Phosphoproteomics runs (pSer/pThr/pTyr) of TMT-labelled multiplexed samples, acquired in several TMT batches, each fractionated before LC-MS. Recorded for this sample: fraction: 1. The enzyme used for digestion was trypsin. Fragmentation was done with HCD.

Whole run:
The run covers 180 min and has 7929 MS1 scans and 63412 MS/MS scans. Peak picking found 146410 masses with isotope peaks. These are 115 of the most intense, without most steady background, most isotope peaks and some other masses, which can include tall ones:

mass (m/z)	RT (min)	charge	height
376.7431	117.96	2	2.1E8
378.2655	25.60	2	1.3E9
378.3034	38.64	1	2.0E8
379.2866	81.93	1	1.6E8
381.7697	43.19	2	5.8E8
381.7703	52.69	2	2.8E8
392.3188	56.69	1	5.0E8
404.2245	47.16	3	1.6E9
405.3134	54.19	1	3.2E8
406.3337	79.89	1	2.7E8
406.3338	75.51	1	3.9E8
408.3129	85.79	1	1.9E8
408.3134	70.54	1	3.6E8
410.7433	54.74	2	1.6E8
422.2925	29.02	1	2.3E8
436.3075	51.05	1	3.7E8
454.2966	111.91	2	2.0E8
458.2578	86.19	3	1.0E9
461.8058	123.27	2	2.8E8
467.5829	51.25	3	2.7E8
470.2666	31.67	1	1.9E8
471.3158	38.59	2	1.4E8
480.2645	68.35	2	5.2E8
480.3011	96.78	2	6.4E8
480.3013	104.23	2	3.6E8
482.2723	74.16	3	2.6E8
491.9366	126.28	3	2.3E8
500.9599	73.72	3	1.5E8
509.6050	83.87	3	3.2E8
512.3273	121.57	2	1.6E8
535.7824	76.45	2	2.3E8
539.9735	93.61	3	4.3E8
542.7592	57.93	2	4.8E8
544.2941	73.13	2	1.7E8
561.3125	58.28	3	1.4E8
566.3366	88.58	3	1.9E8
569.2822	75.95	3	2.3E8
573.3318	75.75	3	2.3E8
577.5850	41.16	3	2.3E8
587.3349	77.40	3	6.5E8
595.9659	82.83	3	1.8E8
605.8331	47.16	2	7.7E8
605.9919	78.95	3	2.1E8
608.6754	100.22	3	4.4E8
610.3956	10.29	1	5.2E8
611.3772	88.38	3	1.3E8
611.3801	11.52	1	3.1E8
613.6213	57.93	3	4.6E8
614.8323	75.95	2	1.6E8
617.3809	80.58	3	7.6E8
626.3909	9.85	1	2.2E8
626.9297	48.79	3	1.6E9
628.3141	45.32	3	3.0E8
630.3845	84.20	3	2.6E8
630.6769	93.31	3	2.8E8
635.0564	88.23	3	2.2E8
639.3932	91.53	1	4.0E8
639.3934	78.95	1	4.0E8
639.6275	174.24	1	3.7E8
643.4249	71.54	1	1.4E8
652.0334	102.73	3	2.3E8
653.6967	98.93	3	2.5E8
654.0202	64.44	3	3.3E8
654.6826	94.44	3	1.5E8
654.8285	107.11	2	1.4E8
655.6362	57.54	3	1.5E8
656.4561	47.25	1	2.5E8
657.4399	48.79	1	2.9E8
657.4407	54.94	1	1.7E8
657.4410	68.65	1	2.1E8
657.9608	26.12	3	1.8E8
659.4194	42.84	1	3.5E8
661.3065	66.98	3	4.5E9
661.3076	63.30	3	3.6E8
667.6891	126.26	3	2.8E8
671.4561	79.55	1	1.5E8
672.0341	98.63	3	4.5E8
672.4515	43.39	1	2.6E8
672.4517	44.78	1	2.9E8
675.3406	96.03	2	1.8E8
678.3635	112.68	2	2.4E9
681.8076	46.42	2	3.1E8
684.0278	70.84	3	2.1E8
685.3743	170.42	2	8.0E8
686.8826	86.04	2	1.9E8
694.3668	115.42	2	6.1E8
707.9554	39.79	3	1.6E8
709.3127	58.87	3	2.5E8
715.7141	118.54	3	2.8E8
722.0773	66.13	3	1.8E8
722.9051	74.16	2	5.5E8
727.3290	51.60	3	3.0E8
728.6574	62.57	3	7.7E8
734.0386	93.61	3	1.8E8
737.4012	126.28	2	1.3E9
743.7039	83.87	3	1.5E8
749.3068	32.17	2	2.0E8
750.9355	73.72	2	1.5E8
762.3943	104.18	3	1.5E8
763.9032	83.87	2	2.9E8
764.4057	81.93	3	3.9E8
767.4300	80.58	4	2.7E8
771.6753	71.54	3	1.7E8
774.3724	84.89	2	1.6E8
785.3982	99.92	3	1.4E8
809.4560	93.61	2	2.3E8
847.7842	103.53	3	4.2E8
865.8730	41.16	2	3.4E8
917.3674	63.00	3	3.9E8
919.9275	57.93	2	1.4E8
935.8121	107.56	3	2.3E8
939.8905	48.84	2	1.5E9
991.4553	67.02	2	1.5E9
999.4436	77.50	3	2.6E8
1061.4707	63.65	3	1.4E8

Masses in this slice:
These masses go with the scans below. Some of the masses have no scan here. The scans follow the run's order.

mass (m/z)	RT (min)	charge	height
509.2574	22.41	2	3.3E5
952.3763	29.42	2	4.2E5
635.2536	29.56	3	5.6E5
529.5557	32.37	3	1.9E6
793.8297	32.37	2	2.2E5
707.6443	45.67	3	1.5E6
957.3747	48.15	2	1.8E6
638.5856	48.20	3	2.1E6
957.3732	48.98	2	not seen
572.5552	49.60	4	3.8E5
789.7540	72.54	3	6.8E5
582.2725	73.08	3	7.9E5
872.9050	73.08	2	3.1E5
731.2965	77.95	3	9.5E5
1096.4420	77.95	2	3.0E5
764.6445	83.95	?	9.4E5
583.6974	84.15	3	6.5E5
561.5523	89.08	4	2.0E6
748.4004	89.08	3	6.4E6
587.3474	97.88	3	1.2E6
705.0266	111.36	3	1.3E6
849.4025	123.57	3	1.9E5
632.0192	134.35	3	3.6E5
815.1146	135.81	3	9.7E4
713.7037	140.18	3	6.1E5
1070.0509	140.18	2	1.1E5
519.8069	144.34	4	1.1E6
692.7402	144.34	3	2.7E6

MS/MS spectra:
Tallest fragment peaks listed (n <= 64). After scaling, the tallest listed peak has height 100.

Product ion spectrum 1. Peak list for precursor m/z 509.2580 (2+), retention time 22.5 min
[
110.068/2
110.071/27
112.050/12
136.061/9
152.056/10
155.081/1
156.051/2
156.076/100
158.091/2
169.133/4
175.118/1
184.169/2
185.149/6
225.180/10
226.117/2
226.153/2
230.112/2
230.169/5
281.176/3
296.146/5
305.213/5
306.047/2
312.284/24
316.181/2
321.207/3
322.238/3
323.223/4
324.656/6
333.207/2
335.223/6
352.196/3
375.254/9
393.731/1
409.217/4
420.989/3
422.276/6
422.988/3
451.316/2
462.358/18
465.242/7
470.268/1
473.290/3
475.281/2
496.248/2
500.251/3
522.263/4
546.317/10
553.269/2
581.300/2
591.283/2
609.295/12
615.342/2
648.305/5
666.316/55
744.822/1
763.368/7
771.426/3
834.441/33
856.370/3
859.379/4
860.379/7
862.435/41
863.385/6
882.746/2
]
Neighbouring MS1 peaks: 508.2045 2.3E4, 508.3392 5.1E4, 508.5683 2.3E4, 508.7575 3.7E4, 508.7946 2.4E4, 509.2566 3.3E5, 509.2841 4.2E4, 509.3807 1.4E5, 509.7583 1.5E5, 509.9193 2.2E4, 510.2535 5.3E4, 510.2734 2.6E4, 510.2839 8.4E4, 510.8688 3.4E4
Best candidate: (+304.21)-C(+57.02)GSGPVH (99%)
Peak assignments: 110.07: Imm-H, 155.08: GP internal, 156.08: y1, 305.21: cleaved tag, 352.20: y3, 409.22: y4, 465.24: b1, 496.25: y5, 500.25: precursor-H2O++, 522.26: b2, 553.27: y6, 581.30: a3, 591.28: b3-H2O, 609.30: b3, 648.31: b4-H2O, 666.32: b4, 763.37: b5, 834.44: a6, 862.44: b6

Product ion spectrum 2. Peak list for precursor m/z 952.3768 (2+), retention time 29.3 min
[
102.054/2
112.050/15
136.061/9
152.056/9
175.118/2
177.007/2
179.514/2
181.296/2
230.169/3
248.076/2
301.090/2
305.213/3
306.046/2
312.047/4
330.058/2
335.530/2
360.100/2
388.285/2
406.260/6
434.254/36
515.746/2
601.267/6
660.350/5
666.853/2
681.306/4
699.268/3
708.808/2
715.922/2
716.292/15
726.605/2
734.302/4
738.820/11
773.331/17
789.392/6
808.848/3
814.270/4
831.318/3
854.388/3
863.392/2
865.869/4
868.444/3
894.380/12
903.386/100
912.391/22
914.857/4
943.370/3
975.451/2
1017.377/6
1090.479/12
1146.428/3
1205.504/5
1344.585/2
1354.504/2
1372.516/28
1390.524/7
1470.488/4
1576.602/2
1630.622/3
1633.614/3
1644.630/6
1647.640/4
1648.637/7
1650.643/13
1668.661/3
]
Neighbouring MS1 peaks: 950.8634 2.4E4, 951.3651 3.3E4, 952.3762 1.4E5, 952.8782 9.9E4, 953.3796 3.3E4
Best candidate: (+304.21)-EPEEGEDDRDS(+79.97)ANG (99%)
Peak assignments: 102.05: Imm-E, 305.21: cleaved tag, 360.10: EDD internal, 406.26: a1, 434.25: b1, 601.27: y6-H3PO4, 660.35: b3, 681.31: b9++, 716.29: y7-H3PO4, 738.82: b10++, 773.33: b11-H3PO4++, 789.39: b4, 808.85: b12-H3PO4++, 814.27: y7, 831.32: y8-H3PO4, 865.87: b13-H3PO4++, 903.39: precursor-H3PO4++, 914.86: b13++, 943.37: precursor-H2O++, 975.45: b6, 1017.38: y10-H3PO4, 1090.48: b7, 1146.43: y11-H3PO4, 1205.50: b8, 1344.59: b9-NH3, 1372.52: y13-H3PO4, 1470.49: y13

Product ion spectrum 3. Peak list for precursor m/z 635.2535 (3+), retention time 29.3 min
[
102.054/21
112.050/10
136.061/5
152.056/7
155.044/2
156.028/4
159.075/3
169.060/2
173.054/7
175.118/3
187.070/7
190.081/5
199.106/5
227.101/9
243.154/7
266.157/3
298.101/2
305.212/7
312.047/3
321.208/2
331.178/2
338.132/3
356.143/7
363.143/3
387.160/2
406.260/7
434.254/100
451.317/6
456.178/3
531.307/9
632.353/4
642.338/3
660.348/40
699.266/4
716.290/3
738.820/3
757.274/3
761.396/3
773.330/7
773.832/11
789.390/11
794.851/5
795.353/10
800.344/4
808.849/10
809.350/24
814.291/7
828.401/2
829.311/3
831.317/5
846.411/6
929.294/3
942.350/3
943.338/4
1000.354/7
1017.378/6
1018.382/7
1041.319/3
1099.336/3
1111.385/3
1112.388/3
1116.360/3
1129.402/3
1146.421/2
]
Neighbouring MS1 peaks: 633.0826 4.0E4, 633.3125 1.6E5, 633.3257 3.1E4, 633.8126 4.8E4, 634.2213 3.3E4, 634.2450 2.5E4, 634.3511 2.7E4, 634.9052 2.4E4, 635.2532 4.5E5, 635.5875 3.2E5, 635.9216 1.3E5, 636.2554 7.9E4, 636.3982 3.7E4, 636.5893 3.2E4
Same neutral mass as scan 2, at another charge and at about the same time. Recurring here: scan 2's b1, b3, b4 and b10++.
Best candidate: (+304.21)-EPEEGEDDRDS(+79.97)ANG (99%)
Peak assignments: 102.05: Imm-E, 159.08: EG-CO internal, 169.06: EG-H2O internal, 173.05: y2-NH3, 187.07: EG internal, 190.08: y2, 199.11: PE-CO internal, 227.10: PE internal, 305.21: cleaved tag, 338.13: PEE-H2O internal, 356.14: PEE internal, 387.16: DDR internal, 406.26: a1, 434.25: b1, 531.31: b2, 632.35: a3, 642.34: b3-H2O, 660.35: b3, 716.29: y7-H3PO4, 738.82: b10++, 761.40: a4, 773.33: b11-H3PO4++, 773.83: b11-H3PO4++ isotope, 789.39: b4, 808.85: b12-H3PO4++, 828.40: b5-H2O, 831.32: y8-H3PO4, 846.41: b5, 929.29: y8, 1017.38: y10-H3PO4, 1018.38: y10-H3PO4 isotope, 1041.32: y9-NH3, 1146.42: y11-H3PO4

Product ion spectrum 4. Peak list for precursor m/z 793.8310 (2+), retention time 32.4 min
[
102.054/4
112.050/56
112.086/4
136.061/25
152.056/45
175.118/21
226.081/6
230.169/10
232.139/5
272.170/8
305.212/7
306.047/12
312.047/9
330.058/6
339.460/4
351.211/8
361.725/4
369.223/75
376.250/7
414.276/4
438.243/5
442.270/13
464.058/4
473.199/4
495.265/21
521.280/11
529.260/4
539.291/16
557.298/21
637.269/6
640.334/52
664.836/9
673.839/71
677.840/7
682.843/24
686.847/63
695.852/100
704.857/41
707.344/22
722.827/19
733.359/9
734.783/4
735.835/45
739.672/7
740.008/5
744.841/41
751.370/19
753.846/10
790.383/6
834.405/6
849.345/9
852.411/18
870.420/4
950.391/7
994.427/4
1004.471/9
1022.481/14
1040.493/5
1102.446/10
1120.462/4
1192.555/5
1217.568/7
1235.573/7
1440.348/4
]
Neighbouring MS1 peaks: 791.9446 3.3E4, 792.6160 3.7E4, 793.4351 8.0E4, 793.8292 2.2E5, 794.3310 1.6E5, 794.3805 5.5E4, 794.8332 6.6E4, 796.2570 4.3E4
Best candidate: (+304.21)-HDT(+79.97)PDTS(+79.97)PPR (98%)
Peak assignments: 112.09: Imm-R-NH3, 175.12: y1, 272.17: y2, 305.21: cleaved tag, 351.21: y3-H2O, 369.22: y3, 414.28: a1, 438.24: y4-H3PO4, 442.27: b1, 539.29: b2-H2O, 557.30: b2, 637.27: y5, 640.33: b3-H3PO4, 744.84: precursor-H3PO4++, 751.37: y7-H3PO4, 849.35: y7, 852.41: b5-H3PO4, 950.39: b5, 1120.46: b7-H3PO4

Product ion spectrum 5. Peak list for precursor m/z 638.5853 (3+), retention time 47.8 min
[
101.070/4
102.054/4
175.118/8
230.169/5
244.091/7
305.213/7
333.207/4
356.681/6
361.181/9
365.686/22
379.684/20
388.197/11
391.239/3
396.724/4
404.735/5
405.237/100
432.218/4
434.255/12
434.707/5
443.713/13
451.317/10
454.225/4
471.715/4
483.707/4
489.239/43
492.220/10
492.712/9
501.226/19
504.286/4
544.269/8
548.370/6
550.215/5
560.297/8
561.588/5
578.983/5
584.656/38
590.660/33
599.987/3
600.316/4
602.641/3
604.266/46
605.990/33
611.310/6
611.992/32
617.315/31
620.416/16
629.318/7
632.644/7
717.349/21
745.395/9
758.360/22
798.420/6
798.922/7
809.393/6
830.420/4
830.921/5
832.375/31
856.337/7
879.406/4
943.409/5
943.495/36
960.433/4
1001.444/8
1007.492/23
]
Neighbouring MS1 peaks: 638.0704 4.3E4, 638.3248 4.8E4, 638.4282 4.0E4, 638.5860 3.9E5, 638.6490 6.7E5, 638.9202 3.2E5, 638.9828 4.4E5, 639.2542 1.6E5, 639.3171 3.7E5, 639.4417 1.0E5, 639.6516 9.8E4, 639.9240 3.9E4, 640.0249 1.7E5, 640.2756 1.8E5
Best candidate: (+304.21)-ES(+79.97)GS(+79.97)EQDLDGAGER (98%)
Peak assignments: 101.07: Imm-Q, 102.05: Imm-E, 175.12: y1, 244.09: DGA internal, 305.21: cleaved tag, 361.18: y3, 432.22: y4, 434.26: b1, 471.72: y9-H2O++, 489.24: y5, 560.30: b3-H3PO4, 604.27: y6, 717.35: y7, 832.38: y8, 856.34: b5-H3PO4, 943.41: y9-NH3, 960.43: y9

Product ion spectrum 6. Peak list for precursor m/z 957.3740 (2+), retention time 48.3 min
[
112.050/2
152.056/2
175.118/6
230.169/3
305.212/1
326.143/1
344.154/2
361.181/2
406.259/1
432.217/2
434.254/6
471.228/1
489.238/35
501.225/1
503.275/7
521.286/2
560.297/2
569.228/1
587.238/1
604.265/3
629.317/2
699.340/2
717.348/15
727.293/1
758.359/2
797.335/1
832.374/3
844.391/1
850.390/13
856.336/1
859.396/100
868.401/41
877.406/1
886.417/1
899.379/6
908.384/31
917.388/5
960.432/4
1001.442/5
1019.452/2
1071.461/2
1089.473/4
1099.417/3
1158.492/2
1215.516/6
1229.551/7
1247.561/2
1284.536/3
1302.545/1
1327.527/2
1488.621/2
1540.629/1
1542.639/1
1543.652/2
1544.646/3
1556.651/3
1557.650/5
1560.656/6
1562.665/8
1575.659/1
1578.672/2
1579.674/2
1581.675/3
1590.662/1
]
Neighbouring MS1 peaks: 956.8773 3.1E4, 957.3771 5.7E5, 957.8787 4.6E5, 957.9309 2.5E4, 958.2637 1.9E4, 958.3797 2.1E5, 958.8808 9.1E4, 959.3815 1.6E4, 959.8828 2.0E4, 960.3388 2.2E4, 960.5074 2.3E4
The same neutral mass as scan 5, at another charge and at about the same time. The peaks in common include scan 5's y1, y3, y4, y5, y6, y7, y8 and y9.
Best candidate: (+304.21)-ES(+79.97)GS(+79.97)EQDLDGAGER (98%)
Peak assignments: 175.12: y1, 305.21: cleaved tag, 344.15: y3-NH3, 361.18: y3, 406.26: a1, 432.22: y4, 434.25: b1, 471.23: y5-H2O, 489.24: y5, 503.28: b2-H3PO4, 560.30: b3-H3PO4, 587.24: y6-NH3, 604.27: y6, 699.34: y7-H2O, 717.35: y7, 727.29: b4-H3PO4, 832.37: y8, 856.34: b5-H3PO4, 908.38: precursor-H3PO4++, 960.43: y9, 1071.46: y10-H2O, 1089.47: y10, 1099.42: b7-H3PO4, 1158.49: y11-H3PO4, 1215.52: y12-H3PO4, 1327.53: b9-H3PO4

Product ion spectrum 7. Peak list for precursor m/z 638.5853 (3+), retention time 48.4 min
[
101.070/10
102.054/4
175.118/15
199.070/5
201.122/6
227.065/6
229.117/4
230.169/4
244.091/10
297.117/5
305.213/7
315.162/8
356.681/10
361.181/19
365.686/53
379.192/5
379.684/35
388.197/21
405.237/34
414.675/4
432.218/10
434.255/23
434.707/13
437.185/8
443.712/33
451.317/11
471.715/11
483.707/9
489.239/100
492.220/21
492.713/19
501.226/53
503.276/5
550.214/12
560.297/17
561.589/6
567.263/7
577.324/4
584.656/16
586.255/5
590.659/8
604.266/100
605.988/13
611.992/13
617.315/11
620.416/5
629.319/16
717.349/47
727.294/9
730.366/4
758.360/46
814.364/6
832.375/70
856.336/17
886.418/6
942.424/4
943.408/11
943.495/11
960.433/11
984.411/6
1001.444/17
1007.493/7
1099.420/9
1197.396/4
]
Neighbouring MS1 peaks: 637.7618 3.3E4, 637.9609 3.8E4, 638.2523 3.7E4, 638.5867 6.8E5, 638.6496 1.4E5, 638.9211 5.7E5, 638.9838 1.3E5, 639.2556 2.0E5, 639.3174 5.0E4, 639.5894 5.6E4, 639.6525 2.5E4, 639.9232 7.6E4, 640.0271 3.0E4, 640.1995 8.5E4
The same precursor as scan 5. The peaks in common include that scan's y1, y3, y4, y5, y6, y7, y8 and y9.
Best candidate: (+304.21)-ES(+79.97)GS(+79.97)EQDLDGAGER (98%)
Peak assignments: 101.07: Imm-Q, 102.05: Imm-E, 175.12: y1, 201.12: DL-CO internal, 229.12: DL internal, 244.09: QD internal, 305.21: cleaved tag, 361.18: y3, 432.22: y4, 434.26: b1, 471.72: y9-H2O++, 489.24: y5, 503.28: b2-H3PO4, 560.30: b3-H3PO4, 586.26: y6-H2O, 604.27: y6, 717.35: y7, 727.29: b4-H3PO4, 814.36: y8-H2O, 832.38: y8, 856.34: b5-H3PO4, 942.42: y9-H2O, 943.41: y9-NH3, 960.43: y9, 1099.42: b7-H3PO4, 1197.40: b7

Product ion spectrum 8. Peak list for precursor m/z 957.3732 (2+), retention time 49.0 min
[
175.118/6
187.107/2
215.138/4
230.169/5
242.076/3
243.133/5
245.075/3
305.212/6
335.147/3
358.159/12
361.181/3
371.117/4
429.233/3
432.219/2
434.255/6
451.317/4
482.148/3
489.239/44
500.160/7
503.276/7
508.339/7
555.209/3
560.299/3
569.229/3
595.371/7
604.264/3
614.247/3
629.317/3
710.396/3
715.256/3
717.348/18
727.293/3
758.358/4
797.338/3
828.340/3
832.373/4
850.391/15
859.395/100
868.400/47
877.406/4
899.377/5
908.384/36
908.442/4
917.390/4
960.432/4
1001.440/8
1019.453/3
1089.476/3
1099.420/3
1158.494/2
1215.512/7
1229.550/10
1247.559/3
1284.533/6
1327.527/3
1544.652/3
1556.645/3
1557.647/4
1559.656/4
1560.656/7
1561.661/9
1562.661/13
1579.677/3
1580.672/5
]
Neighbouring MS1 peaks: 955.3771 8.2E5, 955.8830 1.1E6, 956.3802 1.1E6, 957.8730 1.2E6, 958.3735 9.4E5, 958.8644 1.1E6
The same precursor as scan 6. Shared peaks include scan 6's y3, y4, y5, y6, y7, y8, y9 and y10.
Best candidate: (+304.21)-ES(+79.97)GS(+79.97)EQDLDGAGER (99%)
Peak assignments: 175.12: y1, 305.21: cleaved tag, 361.18: y3, 432.22: y4, 434.26: b1, 489.24: y5, 503.28: b2-H3PO4, 560.30: b3-H3PO4, 604.26: y6, 717.35: y7, 727.29: b4-H3PO4, 832.37: y8, 908.38: precursor-H3PO4++, 960.43: y9, 1089.48: y10, 1099.42: b7-H3PO4, 1158.49: y11-H3PO4, 1215.51: y12-H3PO4, 1327.53: b9-H3PO4

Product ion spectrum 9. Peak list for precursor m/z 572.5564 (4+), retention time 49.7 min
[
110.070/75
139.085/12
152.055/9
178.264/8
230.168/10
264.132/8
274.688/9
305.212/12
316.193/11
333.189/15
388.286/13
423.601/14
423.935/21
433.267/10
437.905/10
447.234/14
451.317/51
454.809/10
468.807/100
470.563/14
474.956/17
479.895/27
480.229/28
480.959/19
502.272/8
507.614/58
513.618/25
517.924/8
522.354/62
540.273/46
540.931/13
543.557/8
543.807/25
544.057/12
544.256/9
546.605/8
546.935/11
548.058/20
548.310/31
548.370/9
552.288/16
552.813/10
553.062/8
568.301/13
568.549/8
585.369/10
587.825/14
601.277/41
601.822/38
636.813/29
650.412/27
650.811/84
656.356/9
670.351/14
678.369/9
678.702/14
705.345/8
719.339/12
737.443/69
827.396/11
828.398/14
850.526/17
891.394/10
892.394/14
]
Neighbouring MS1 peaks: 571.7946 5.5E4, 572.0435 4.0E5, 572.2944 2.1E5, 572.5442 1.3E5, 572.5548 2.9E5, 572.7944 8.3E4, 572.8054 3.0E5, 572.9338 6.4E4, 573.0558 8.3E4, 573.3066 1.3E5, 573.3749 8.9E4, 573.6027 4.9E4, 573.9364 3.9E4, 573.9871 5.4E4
Best candidate: not identified

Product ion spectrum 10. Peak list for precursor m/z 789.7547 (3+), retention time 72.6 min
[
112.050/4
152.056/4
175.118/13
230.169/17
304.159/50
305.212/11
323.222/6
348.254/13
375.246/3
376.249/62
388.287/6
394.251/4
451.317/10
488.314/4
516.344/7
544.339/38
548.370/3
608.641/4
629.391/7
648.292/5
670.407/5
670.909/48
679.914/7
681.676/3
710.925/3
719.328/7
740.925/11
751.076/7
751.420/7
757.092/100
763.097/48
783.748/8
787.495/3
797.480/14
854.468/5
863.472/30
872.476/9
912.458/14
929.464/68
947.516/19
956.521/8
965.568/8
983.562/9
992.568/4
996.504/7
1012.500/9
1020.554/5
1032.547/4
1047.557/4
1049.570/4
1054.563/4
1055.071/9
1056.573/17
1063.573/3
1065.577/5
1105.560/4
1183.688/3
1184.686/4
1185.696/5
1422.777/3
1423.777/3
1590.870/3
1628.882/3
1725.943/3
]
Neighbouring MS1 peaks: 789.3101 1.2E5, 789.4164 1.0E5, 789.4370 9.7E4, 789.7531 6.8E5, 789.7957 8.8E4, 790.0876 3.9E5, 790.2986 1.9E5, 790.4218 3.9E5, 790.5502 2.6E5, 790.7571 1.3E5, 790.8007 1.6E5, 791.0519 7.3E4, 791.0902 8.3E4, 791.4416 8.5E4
Best candidate: (+304.21)-APAPPSK(+304.21)T(+79.97)PLAQTDER (99%)
Peak assignments: 175.12: y1, 304.16: y2, 305.21: cleaved tag, 348.25: a1, 376.25: b1, 516.34: a3, 544.34: b3, 608.64: y13+++, 629.39: b7++, 648.29: y5, 670.91: b8-H3PO4++, 719.33: y6, 757.09: precursor-H3PO4+++, 783.75: precursor-H2O+++, 863.47: y13-H3PO4++, 912.46: y13++, 929.46: y8, 947.52: y15-H3PO4++, 983.56: b14-H3PO4++, 996.50: y15++, 1012.50: y9-H3PO4, 1032.55: b14++, 1628.88: y12-H3PO4, 1725.94: y13-H3PO4

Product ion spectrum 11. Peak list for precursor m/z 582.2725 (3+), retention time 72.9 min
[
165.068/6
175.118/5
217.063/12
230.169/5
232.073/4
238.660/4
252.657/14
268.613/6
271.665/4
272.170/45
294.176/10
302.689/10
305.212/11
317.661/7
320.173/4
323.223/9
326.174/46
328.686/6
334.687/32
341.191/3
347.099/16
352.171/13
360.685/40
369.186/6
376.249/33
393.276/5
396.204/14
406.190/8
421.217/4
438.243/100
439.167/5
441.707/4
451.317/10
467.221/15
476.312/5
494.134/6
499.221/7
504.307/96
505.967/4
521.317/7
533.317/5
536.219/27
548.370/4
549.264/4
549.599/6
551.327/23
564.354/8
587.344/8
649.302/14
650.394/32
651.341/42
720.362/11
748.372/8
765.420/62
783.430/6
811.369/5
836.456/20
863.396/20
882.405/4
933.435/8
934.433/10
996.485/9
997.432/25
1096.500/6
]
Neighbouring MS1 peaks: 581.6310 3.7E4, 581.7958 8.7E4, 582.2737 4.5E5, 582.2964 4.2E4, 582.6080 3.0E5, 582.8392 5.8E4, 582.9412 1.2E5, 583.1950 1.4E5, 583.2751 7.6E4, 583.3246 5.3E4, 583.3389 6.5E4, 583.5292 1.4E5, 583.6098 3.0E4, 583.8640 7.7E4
Best candidate: (+304.21)-AQM(+15.99)C(+57.02)ADVLPS(+79.97)PR (99%)
Peak assignments: 175.12: y1, 232.07: C(+57.02)A internal, 268.61: y4++, 272.17: y2, 305.21: cleaved tag, 341.19: y3-H3PO4, 347.10: C(+57.02)AD internal, 376.25: b1, 438.24: y4-H3PO4, 439.17: y3, 476.31: a2, 494.13: M(+15.99)C(+57.02)AD internal, 504.31: b2, 536.22: y4, 551.33: y5-H3PO4, 587.34: b3-CH4SO, 649.30: y5, 650.39: y6-H3PO4, 651.34: b3, 748.37: y6, 765.42: y7-H3PO4, 811.37: b4, 836.46: y8-H3PO4, 863.40: y7, 882.41: b5, 933.44: b6-CH4SO, 934.43: y8, 996.49: y9-H3PO4, 997.43: b6, 1096.50: b7

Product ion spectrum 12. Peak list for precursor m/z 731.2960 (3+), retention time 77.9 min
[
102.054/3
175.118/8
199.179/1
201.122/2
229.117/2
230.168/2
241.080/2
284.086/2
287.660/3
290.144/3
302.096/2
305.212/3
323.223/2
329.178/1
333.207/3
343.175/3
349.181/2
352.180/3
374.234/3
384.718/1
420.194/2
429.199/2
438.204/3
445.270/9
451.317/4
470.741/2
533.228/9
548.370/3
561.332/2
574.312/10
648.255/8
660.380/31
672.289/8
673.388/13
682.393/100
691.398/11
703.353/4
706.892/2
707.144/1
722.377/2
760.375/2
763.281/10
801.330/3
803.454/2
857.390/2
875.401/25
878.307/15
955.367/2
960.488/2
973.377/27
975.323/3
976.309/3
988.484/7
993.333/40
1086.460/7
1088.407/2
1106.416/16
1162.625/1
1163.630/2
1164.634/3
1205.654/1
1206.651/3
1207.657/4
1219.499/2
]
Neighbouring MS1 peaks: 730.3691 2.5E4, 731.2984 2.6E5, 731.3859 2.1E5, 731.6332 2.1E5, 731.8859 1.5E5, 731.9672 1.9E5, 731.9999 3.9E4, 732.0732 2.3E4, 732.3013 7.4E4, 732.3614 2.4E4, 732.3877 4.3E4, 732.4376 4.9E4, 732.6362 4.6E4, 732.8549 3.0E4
Best candidate: (+304.21)-S(+79.97)AEEGDLLDDDDNEDR (99%)
Peak assignments: 102.05: Imm-E, 175.12: y1, 201.12: DL-CO internal, 229.12: DL internal, 284.09: EGD-H2O internal, 290.14: y2, 302.10: EGD internal, 305.21: cleaved tag, 445.27: b2-H3PO4, 533.23: y4, 574.31: b3-H3PO4, 648.26: y5, 672.29: b3, 703.35: b4-H3PO4, 760.38: b5-H3PO4, 763.28: y6, 801.33: b4, 875.40: b6-H3PO4, 878.31: y7, 955.37: b6-H2O, 973.38: b6, 975.32: y8-H2O, 976.31: y8-NH3, 988.48: b7-H3PO4, 993.33: y8, 1086.46: b7, 1088.41: y9-H2O, 1106.42: y9, 1219.50: y10

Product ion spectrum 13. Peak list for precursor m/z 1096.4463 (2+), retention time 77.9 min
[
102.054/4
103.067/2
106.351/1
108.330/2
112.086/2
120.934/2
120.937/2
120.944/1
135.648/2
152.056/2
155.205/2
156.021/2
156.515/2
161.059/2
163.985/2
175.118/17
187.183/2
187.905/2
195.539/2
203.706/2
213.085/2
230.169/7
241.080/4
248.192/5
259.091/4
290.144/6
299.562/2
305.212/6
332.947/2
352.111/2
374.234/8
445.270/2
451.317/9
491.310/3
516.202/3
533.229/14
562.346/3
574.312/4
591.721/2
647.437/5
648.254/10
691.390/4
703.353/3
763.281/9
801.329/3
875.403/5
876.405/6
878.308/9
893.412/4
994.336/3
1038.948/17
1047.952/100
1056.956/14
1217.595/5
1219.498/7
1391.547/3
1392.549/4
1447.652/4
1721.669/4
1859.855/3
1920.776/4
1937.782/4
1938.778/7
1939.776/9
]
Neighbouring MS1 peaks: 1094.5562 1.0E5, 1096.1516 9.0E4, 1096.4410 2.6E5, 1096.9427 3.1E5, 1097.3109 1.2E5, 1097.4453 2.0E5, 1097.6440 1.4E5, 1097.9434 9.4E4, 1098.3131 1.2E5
The same neutral mass as scan 12, in a different charge state and at about the same time. Recurring here: scan 12's b4, y1, y2, y4, y5, y6, y7 and y10.
Best candidate: (+304.21)-S(+79.97)AEEGDLLDDDDNEDR (99%)
Peak assignments: 102.05: Imm-E, 112.09: Imm-R-NH3, 175.12: y1, 290.14: y2, 305.21: cleaved tag, 445.27: b2-H3PO4, 516.20: y4-NH3, 533.23: y4, 574.31: b3-H3PO4, 648.25: y5, 703.35: b4-H3PO4, 763.28: y6, 801.33: b4, 875.40: b6-H3PO4, 876.41: b6-H3PO4 isotope, 878.31: y7, 1219.50: y10, 1391.55: y12, 1392.55: y12 isotope

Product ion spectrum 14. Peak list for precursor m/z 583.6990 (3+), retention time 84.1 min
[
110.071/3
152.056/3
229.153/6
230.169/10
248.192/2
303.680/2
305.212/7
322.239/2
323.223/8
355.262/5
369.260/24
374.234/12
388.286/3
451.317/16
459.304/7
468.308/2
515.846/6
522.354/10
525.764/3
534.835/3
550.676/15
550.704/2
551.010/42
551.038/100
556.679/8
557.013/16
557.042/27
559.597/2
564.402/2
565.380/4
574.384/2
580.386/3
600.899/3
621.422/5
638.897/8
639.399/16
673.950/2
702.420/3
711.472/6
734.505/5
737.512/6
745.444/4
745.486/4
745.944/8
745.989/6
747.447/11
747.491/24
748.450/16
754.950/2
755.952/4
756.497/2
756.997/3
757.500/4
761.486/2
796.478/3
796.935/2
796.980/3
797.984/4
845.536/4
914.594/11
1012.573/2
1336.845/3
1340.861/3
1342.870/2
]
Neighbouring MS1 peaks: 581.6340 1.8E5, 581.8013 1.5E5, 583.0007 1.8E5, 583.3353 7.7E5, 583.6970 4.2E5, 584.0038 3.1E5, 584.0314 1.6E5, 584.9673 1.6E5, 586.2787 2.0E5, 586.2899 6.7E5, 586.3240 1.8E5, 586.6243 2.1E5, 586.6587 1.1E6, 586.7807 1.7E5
Best candidate: (+304.21)-K(+304.21)PT(+79.97)LVAK(+304.21) (98%)
Peak assignments: 305.21: cleaved tag, 369.26: b1++, 451.32: y1, 459.30: b3-H3PO4++, 515.85: b4-H3PO4++, 522.35: y2, 551.04: precursor-H3PO4+++, 565.38: b5-H3PO4++, 600.90: b6-H3PO4++, 621.42: y3, 734.51: y4, 737.51: b1, 914.59: y6-H3PO4, 1012.57: y6

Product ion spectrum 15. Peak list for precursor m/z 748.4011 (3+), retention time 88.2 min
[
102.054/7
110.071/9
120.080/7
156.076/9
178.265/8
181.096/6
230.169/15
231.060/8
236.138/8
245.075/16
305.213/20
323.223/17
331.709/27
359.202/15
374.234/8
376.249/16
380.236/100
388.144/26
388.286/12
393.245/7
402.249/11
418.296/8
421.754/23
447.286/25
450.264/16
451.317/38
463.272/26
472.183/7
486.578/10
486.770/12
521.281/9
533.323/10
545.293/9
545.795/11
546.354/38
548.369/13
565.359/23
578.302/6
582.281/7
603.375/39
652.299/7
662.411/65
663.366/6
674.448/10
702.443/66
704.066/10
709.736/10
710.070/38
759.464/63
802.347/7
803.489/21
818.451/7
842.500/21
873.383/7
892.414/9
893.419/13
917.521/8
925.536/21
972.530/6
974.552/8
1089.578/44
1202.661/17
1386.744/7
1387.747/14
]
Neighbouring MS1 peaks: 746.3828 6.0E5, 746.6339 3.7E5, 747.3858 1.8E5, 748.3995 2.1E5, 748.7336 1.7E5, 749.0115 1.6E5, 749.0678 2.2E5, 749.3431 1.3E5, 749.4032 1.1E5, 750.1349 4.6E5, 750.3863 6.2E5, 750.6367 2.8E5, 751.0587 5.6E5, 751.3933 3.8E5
Best candidate: (+304.21)-AAVGVTGNDITT(+79.97)PPNK(+304.21) (98%)
Peak assignments: 305.21: cleaved tag, 331.71: y3++, 376.25: b1, 380.24: y4++, 388.14: TGND internal, 421.75: y5-H3PO4++, 447.29: b2, 451.32: y1, 546.35: b3, 565.36: y2, 603.38: b4, 662.41: y3, 674.45: a5, 702.44: b5, 759.46: y4, 803.49: b6, 842.50: b7-H2O, 974.55: b8, 1089.58: b9, 1202.66: b10, 1386.74: b12-H3PO4

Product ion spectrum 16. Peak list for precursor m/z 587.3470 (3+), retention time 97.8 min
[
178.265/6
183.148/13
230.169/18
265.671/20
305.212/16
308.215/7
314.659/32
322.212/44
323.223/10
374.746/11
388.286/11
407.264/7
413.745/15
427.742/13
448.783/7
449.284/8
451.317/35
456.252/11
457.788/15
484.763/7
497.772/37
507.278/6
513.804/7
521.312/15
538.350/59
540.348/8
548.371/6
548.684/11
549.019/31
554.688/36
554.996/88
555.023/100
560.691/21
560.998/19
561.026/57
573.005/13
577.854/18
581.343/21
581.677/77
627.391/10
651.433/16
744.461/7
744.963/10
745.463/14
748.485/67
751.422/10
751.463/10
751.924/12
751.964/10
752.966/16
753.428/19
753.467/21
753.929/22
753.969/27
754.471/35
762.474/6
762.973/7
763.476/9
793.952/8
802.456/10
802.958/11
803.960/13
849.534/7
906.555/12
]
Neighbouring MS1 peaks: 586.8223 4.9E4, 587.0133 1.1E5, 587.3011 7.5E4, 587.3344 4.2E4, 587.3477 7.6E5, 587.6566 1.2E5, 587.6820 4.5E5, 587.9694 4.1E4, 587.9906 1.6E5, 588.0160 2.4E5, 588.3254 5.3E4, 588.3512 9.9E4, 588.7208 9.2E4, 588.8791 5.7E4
Best candidate: (+304.21)-RS(+79.97)ILGTPLSK(+304.21) (99%)
Peak assignments: 265.67: b2-H3PO4++, 305.21: cleaved tag, 314.66: b2++, 322.21: b3-H3PO4++, 374.75: y4++, 407.26: b5-H3PO4++, 427.74: b4++, 451.32: y1, 456.25: b5++, 457.79: b6-H3PO4++, 497.77: b6-H2O++, 538.35: y2, 554.69: precursor-H3PO4+++, 581.34: precursor-H2O+++, 651.43: y3, 748.49: y4, 849.53: y5, 906.56: y6

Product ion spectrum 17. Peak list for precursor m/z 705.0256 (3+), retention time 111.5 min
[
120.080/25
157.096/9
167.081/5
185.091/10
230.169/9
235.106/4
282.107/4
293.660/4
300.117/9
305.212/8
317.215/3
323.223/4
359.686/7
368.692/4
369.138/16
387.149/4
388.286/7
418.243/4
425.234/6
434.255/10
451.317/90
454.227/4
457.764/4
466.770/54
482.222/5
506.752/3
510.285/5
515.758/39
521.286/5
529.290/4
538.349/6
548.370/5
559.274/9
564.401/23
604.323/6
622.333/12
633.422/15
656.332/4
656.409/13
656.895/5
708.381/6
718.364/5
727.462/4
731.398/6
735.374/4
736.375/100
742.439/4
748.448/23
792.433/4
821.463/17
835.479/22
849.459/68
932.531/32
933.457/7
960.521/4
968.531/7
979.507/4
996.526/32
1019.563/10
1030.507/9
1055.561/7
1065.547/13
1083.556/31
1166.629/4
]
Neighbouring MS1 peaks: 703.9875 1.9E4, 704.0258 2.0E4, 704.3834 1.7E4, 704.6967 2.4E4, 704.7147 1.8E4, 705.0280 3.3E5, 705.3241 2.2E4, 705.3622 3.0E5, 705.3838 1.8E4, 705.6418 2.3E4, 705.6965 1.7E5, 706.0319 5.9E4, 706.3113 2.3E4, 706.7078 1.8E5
Best candidate: (+304.21)-ESTNIFSPSDS(+79.97)LK(+304.21) (99%)
Peak assignments: 120.08: Imm-F, 157.10: SP-CO internal, 167.08: SP-H2O internal, 185.09: SP internal, 235.11: FS internal, 282.11: PSD-H2O internal, 300.12: PSD internal, 305.21: cleaved tag, 317.22: y3-H3PO4++, 387.15: SPSD internal, 418.24: y5-H3PO4++, 434.26: b1, 451.32: y1, 466.77: y6-H3PO4++, 506.75: y6-H2O++, 510.29: y7-H3PO4++, 515.76: y6++, 521.29: b2, 559.27: y7++, 564.40: y2, 604.32: b3-H2O, 622.33: b3, 633.42: y3-H3PO4, 708.38: a4, 718.36: b4-H2O, 731.40: y3, 736.38: b4, 748.45: y4-H3PO4, 821.46: a5, 835.48: y5-H3PO4, 849.46: b5, 932.53: y6-H3PO4, 933.46: y5, 968.53: a6, 979.51: b6-NH3, 996.53: b6, 1019.56: y7-H3PO4, 1030.51: y6, 1055.56: a7, 1065.55: b7-H2O, 1083.56: b7, 1166.63: y8-H3PO4

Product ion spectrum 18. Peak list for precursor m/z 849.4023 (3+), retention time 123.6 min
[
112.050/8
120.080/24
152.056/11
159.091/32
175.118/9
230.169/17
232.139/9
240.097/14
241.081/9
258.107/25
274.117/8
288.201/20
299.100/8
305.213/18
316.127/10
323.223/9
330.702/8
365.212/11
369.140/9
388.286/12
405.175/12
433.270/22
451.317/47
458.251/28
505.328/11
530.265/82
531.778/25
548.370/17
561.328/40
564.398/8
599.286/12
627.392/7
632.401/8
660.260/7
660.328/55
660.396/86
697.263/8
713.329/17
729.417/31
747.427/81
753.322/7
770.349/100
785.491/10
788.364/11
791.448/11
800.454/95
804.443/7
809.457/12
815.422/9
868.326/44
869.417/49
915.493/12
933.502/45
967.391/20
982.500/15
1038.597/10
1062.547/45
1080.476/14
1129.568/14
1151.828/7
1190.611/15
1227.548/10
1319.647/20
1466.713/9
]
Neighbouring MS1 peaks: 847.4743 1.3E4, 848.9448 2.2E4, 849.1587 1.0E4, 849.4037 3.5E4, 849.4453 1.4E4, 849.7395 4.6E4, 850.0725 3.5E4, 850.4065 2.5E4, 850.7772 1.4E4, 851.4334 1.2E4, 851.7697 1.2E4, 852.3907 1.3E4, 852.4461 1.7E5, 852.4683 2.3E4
Best candidate: (+304.21)-QQVSWEQEFLVGNS(+79.97)PGGSGR (99%)
Peak assignments: 120.08: Imm-F, 159.09: Imm-W, 175.12: y1, 232.14: y2, 240.10: EQ-H2O internal, 258.11: EQ internal, 274.12: SW internal, 305.21: cleaved tag, 316.13: WE internal, 405.18: QEF internal, 433.27: b1, 530.27: y6, 561.33: b2, 599.29: y7-H3PO4, 632.40: a3, 660.40: b3, 697.26: y7, 713.33: y8-H3PO4, 729.42: b4-H2O, 747.43: b4, 770.35: y9-H3PO4, 868.33: y9, 869.42: y10-H3PO4, 915.49: b5-H2O, 933.50: b5, 967.39: y10, 982.50: y11-H3PO4, 1062.55: b6, 1080.48: y11, 1129.57: y12-H3PO4, 1190.61: b7, 1227.55: y12, 1319.65: b8, 1466.71: b9

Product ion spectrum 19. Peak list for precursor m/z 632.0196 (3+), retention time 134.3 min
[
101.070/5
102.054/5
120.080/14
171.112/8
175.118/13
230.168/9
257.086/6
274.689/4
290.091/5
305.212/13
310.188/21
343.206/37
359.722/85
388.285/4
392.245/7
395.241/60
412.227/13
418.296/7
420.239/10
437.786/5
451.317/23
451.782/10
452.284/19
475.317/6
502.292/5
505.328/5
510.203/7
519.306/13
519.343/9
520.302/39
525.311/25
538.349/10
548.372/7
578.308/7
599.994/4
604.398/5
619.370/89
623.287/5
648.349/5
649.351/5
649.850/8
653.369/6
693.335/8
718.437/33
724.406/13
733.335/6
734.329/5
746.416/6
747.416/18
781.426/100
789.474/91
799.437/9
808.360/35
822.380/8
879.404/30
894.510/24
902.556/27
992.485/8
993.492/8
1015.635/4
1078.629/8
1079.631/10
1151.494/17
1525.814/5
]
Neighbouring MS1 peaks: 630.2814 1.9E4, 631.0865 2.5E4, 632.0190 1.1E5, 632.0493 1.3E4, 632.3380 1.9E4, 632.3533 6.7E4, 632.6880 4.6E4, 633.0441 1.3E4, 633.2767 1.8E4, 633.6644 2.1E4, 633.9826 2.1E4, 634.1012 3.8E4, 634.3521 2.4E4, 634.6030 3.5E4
Best candidate: (+304.21)-SQVVALLGAQLS(+79.97)PAR (99%)
Peak assignments: 101.07: Imm-Q, 171.11: VA internal, 175.12: y1, 305.21: cleaved tag, 343.21: y3, 392.25: b1, 412.23: y4-H3PO4, 502.29: b2-H2O, 510.20: y4, 520.30: b2, 525.31: y5-H3PO4, 619.37: b3, 623.29: y5, 653.37: y6-H3PO4, 718.44: b4, 724.41: y7-H3PO4, 733.34: y6-H2O, 781.43: y8-H3PO4, 789.47: b5, 822.38: y7, 879.40: y8, 894.51: y9-H3PO4, 902.56: b6, 992.49: y9, 993.49: y9 isotope, 1015.64: b7, 1078.63: y11-H3PO4, 1079.63: y11-H3PO4 isotope

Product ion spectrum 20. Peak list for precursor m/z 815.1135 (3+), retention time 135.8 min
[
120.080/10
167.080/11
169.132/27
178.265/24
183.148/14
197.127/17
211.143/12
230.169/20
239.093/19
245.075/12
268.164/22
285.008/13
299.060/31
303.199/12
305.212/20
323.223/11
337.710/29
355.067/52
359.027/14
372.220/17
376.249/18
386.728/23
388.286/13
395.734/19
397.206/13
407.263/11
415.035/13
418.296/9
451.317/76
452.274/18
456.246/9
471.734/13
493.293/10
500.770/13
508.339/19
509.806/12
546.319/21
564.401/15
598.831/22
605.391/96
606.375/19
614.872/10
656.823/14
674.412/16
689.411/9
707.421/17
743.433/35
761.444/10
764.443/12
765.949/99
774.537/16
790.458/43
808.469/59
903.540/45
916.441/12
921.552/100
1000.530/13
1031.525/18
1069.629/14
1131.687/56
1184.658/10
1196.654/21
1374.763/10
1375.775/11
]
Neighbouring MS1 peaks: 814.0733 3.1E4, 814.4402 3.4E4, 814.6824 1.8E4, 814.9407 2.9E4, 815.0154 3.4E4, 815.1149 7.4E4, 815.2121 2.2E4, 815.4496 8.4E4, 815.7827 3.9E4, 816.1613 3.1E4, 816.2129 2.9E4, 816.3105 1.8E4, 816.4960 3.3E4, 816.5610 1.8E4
Best candidate: (+304.21)-STLTTLPLPVAEGSS(+79.97)PGK(+304.21) (98%)
Peak assignments: 169.13: PV-CO internal, 183.15: LP-CO internal, 197.13: PV internal, 211.14: LP internal, 268.16: PVA internal, 303.20: y3++, 305.21: cleaved tag, 337.71: y4-H3PO4++, 397.21: PVAE internal, 407.26: PLPV internal, 451.32: y1, 493.29: b2, 508.34: y2, 605.39: y3, 606.38: b3, 656.82: y10++, 674.41: y4-H3PO4, 689.41: b4-H2O, 707.42: b4, 761.44: y5-H3PO4, 790.46: b5-H2O, 808.47: b5, 903.54: b6-H2O, 916.44: y6, 921.55: b6, 1131.69: b8

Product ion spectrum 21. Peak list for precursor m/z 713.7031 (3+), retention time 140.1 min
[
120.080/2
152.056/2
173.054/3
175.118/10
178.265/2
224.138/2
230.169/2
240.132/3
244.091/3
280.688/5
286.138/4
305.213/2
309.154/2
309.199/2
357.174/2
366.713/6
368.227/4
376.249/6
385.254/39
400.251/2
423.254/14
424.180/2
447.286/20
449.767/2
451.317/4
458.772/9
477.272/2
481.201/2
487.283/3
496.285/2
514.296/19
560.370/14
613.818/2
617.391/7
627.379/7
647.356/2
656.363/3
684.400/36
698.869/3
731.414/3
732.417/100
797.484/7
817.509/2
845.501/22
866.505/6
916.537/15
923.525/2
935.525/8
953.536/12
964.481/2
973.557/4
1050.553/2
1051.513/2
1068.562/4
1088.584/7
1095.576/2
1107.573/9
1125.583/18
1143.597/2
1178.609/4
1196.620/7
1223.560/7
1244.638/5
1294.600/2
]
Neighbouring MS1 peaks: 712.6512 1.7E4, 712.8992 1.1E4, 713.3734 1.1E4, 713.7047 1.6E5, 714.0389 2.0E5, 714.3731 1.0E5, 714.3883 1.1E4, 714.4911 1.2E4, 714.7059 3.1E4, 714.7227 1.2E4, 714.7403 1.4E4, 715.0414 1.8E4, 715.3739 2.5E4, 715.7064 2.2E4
Best candidate: (+304.21)-AALGDLAGDSS(+79.97)LGLEPLR (95%)
Peak assignments: 173.05: GD internal, 175.12: y1, 244.09: AGD internal, 286.14: LGD internal, 305.21: cleaved tag, 357.17: ALGD internal, 368.23: y3-NH3, 376.25: b1, 385.25: y3, 447.29: b2, 477.27: y9-H3PO4++, 496.29: y4-H2O, 514.30: y4, 560.37: b3, 617.39: b4, 627.38: y5, 684.40: y6, 732.42: b5, 797.48: y7, 817.51: a6, 845.50: b6, 866.51: y8-H3PO4, 916.54: b7, 953.54: y9-H3PO4, 964.48: y8, 973.56: b8, 1051.51: y9, 1068.56: y10-H3PO4, 1088.58: b9, 1125.58: y11-H3PO4, 1196.62: y12-H3PO4, 1223.56: y11, 1244.64: b11-H3PO4, 1294.60: y12

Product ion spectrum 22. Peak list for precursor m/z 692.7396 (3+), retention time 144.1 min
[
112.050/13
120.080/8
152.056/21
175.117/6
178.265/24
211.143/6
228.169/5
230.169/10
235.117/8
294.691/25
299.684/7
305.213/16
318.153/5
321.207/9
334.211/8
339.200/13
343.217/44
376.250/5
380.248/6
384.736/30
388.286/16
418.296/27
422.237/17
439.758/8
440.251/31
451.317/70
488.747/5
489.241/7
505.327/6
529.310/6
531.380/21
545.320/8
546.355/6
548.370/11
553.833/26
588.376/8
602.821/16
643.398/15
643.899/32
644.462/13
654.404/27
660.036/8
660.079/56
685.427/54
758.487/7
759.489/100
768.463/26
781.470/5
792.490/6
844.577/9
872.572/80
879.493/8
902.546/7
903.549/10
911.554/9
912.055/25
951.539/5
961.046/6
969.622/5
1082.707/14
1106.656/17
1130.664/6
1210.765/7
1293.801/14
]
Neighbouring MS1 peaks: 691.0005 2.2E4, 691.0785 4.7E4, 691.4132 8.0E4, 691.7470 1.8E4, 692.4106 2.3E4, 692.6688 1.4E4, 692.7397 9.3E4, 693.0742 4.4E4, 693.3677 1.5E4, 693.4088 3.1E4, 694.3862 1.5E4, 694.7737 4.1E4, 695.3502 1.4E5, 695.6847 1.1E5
Best candidate: (+304.21)-LLLDIPLQT(+79.97)PHK(+304.21) (99%)
Peak assignments: 211.14: IP internal, 235.12: PH internal, 294.69: y2++, 305.21: cleaved tag, 339.20: PLQ internal, 343.22: y3++, 384.74: y4-H3PO4++, 418.30: b1, 451.32: y1, 488.75: y5-H2O++, 489.24: y5-NH3++, 531.38: b2, 553.83: y7-H3PO4++, 588.38: y2, 602.82: y7++, 644.46: b3, 660.08: precursor-H3PO4+++, 685.43: y3, 759.49: b4, 768.46: y4-H3PO4, 844.58: a5, 872.57: b5, 969.62: b6, 1082.71: b7, 1106.66: y7-H3PO4, 1210.77: b8, 1293.80: b9-H3PO4

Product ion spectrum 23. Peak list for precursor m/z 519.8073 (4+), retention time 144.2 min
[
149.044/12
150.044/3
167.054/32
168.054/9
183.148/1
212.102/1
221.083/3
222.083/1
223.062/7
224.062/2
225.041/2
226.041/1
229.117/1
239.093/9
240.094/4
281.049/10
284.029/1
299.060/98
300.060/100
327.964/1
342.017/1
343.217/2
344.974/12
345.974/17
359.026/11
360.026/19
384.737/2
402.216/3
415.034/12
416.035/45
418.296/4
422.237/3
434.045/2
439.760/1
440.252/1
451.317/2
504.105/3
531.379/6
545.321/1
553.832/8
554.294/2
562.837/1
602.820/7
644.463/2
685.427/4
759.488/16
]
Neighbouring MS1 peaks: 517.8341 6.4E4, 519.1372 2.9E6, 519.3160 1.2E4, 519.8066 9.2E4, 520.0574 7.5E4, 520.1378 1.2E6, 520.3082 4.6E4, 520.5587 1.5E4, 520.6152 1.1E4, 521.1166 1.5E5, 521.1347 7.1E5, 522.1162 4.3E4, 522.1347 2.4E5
The same neutral mass as scan 22, in a different charge state and at about the same time. The peaks in common include scan 22's b1, b2, b3, b4, y1, y3, y3++ and y7++.
Best candidate: (+304.21)-LLLDIPLQT(+79.97)PHK(+304.21) (90%)
Peak assignments: 343.22: y3++, 384.74: y4-H3PO4++, 402.22: y7+++, 418.30: b1, 451.32: y1, 531.38: b2, 553.83: y7-H3PO4++, 554.29: y6++, 602.82: y7++, 644.46: b3, 685.43: y3, 759.49: b4

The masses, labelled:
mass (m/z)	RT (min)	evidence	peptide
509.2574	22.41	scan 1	(+304.21)-C(+57.02)GSGPVH
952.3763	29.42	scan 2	(+304.21)-EPEEGEDDRDS(+79.97)ANG
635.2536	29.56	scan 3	(+304.21)-EPEEGEDDRDS(+79.97)ANG
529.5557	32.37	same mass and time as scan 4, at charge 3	(+304.21)-HDT(+79.97)PDTS(+79.97)PPR
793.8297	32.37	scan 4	(+304.21)-HDT(+79.97)PDTS(+79.97)PPR
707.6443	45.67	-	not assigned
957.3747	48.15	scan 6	(+304.21)-ES(+79.97)GS(+79.97)EQDLDGAGER
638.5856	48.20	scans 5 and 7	(+304.21)-ES(+79.97)GS(+79.97)EQDLDGAGER
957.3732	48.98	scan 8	(+304.21)-ES(+79.97)GS(+79.97)EQDLDGAGER
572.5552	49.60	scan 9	not assigned
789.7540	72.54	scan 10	(+304.21)-APAPPSK(+304.21)T(+79.97)PLAQTDER
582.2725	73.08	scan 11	(+304.21)-AQM(+15.99)C(+57.02)ADVLPS(+79.97)PR
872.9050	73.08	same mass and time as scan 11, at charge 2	(+304.21)-AQM(+15.99)C(+57.02)ADVLPS(+79.97)PR
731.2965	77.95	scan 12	(+304.21)-S(+79.97)AEEGDLLDDDDNEDR
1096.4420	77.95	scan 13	(+304.21)-S(+79.97)AEEGDLLDDDDNEDR
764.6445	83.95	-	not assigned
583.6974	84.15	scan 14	(+304.21)-K(+304.21)PT(+79.97)LVAK(+304.21)
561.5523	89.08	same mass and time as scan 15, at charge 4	(+304.21)-AAVGVTGNDITT(+79.97)PPNK(+304.21)
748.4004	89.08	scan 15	(+304.21)-AAVGVTGNDITT(+79.97)PPNK(+304.21)
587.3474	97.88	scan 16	(+304.21)-RS(+79.97)ILGTPLSK(+304.21)
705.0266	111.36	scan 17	(+304.21)-ESTNIFSPSDS(+79.97)LK(+304.21)
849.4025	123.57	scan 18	(+304.21)-QQVSWEQEFLVGNS(+79.97)PGGSGR
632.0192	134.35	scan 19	(+304.21)-SQVVALLGAQLS(+79.97)PAR
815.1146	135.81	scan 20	(+304.21)-STLTTLPLPVAEGSS(+79.97)PGK(+304.21)
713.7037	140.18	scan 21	(+304.21)-AALGDLAGDSS(+79.97)LGLEPLR
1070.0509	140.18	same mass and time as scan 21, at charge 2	(+304.21)-AALGDLAGDSS(+79.97)LGLEPLR
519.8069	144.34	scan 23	(+304.21)-LLLDIPLQT(+79.97)PHK(+304.21)
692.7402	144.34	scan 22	(+304.21)-LLLDIPLQT(+79.97)PHK(+304.21)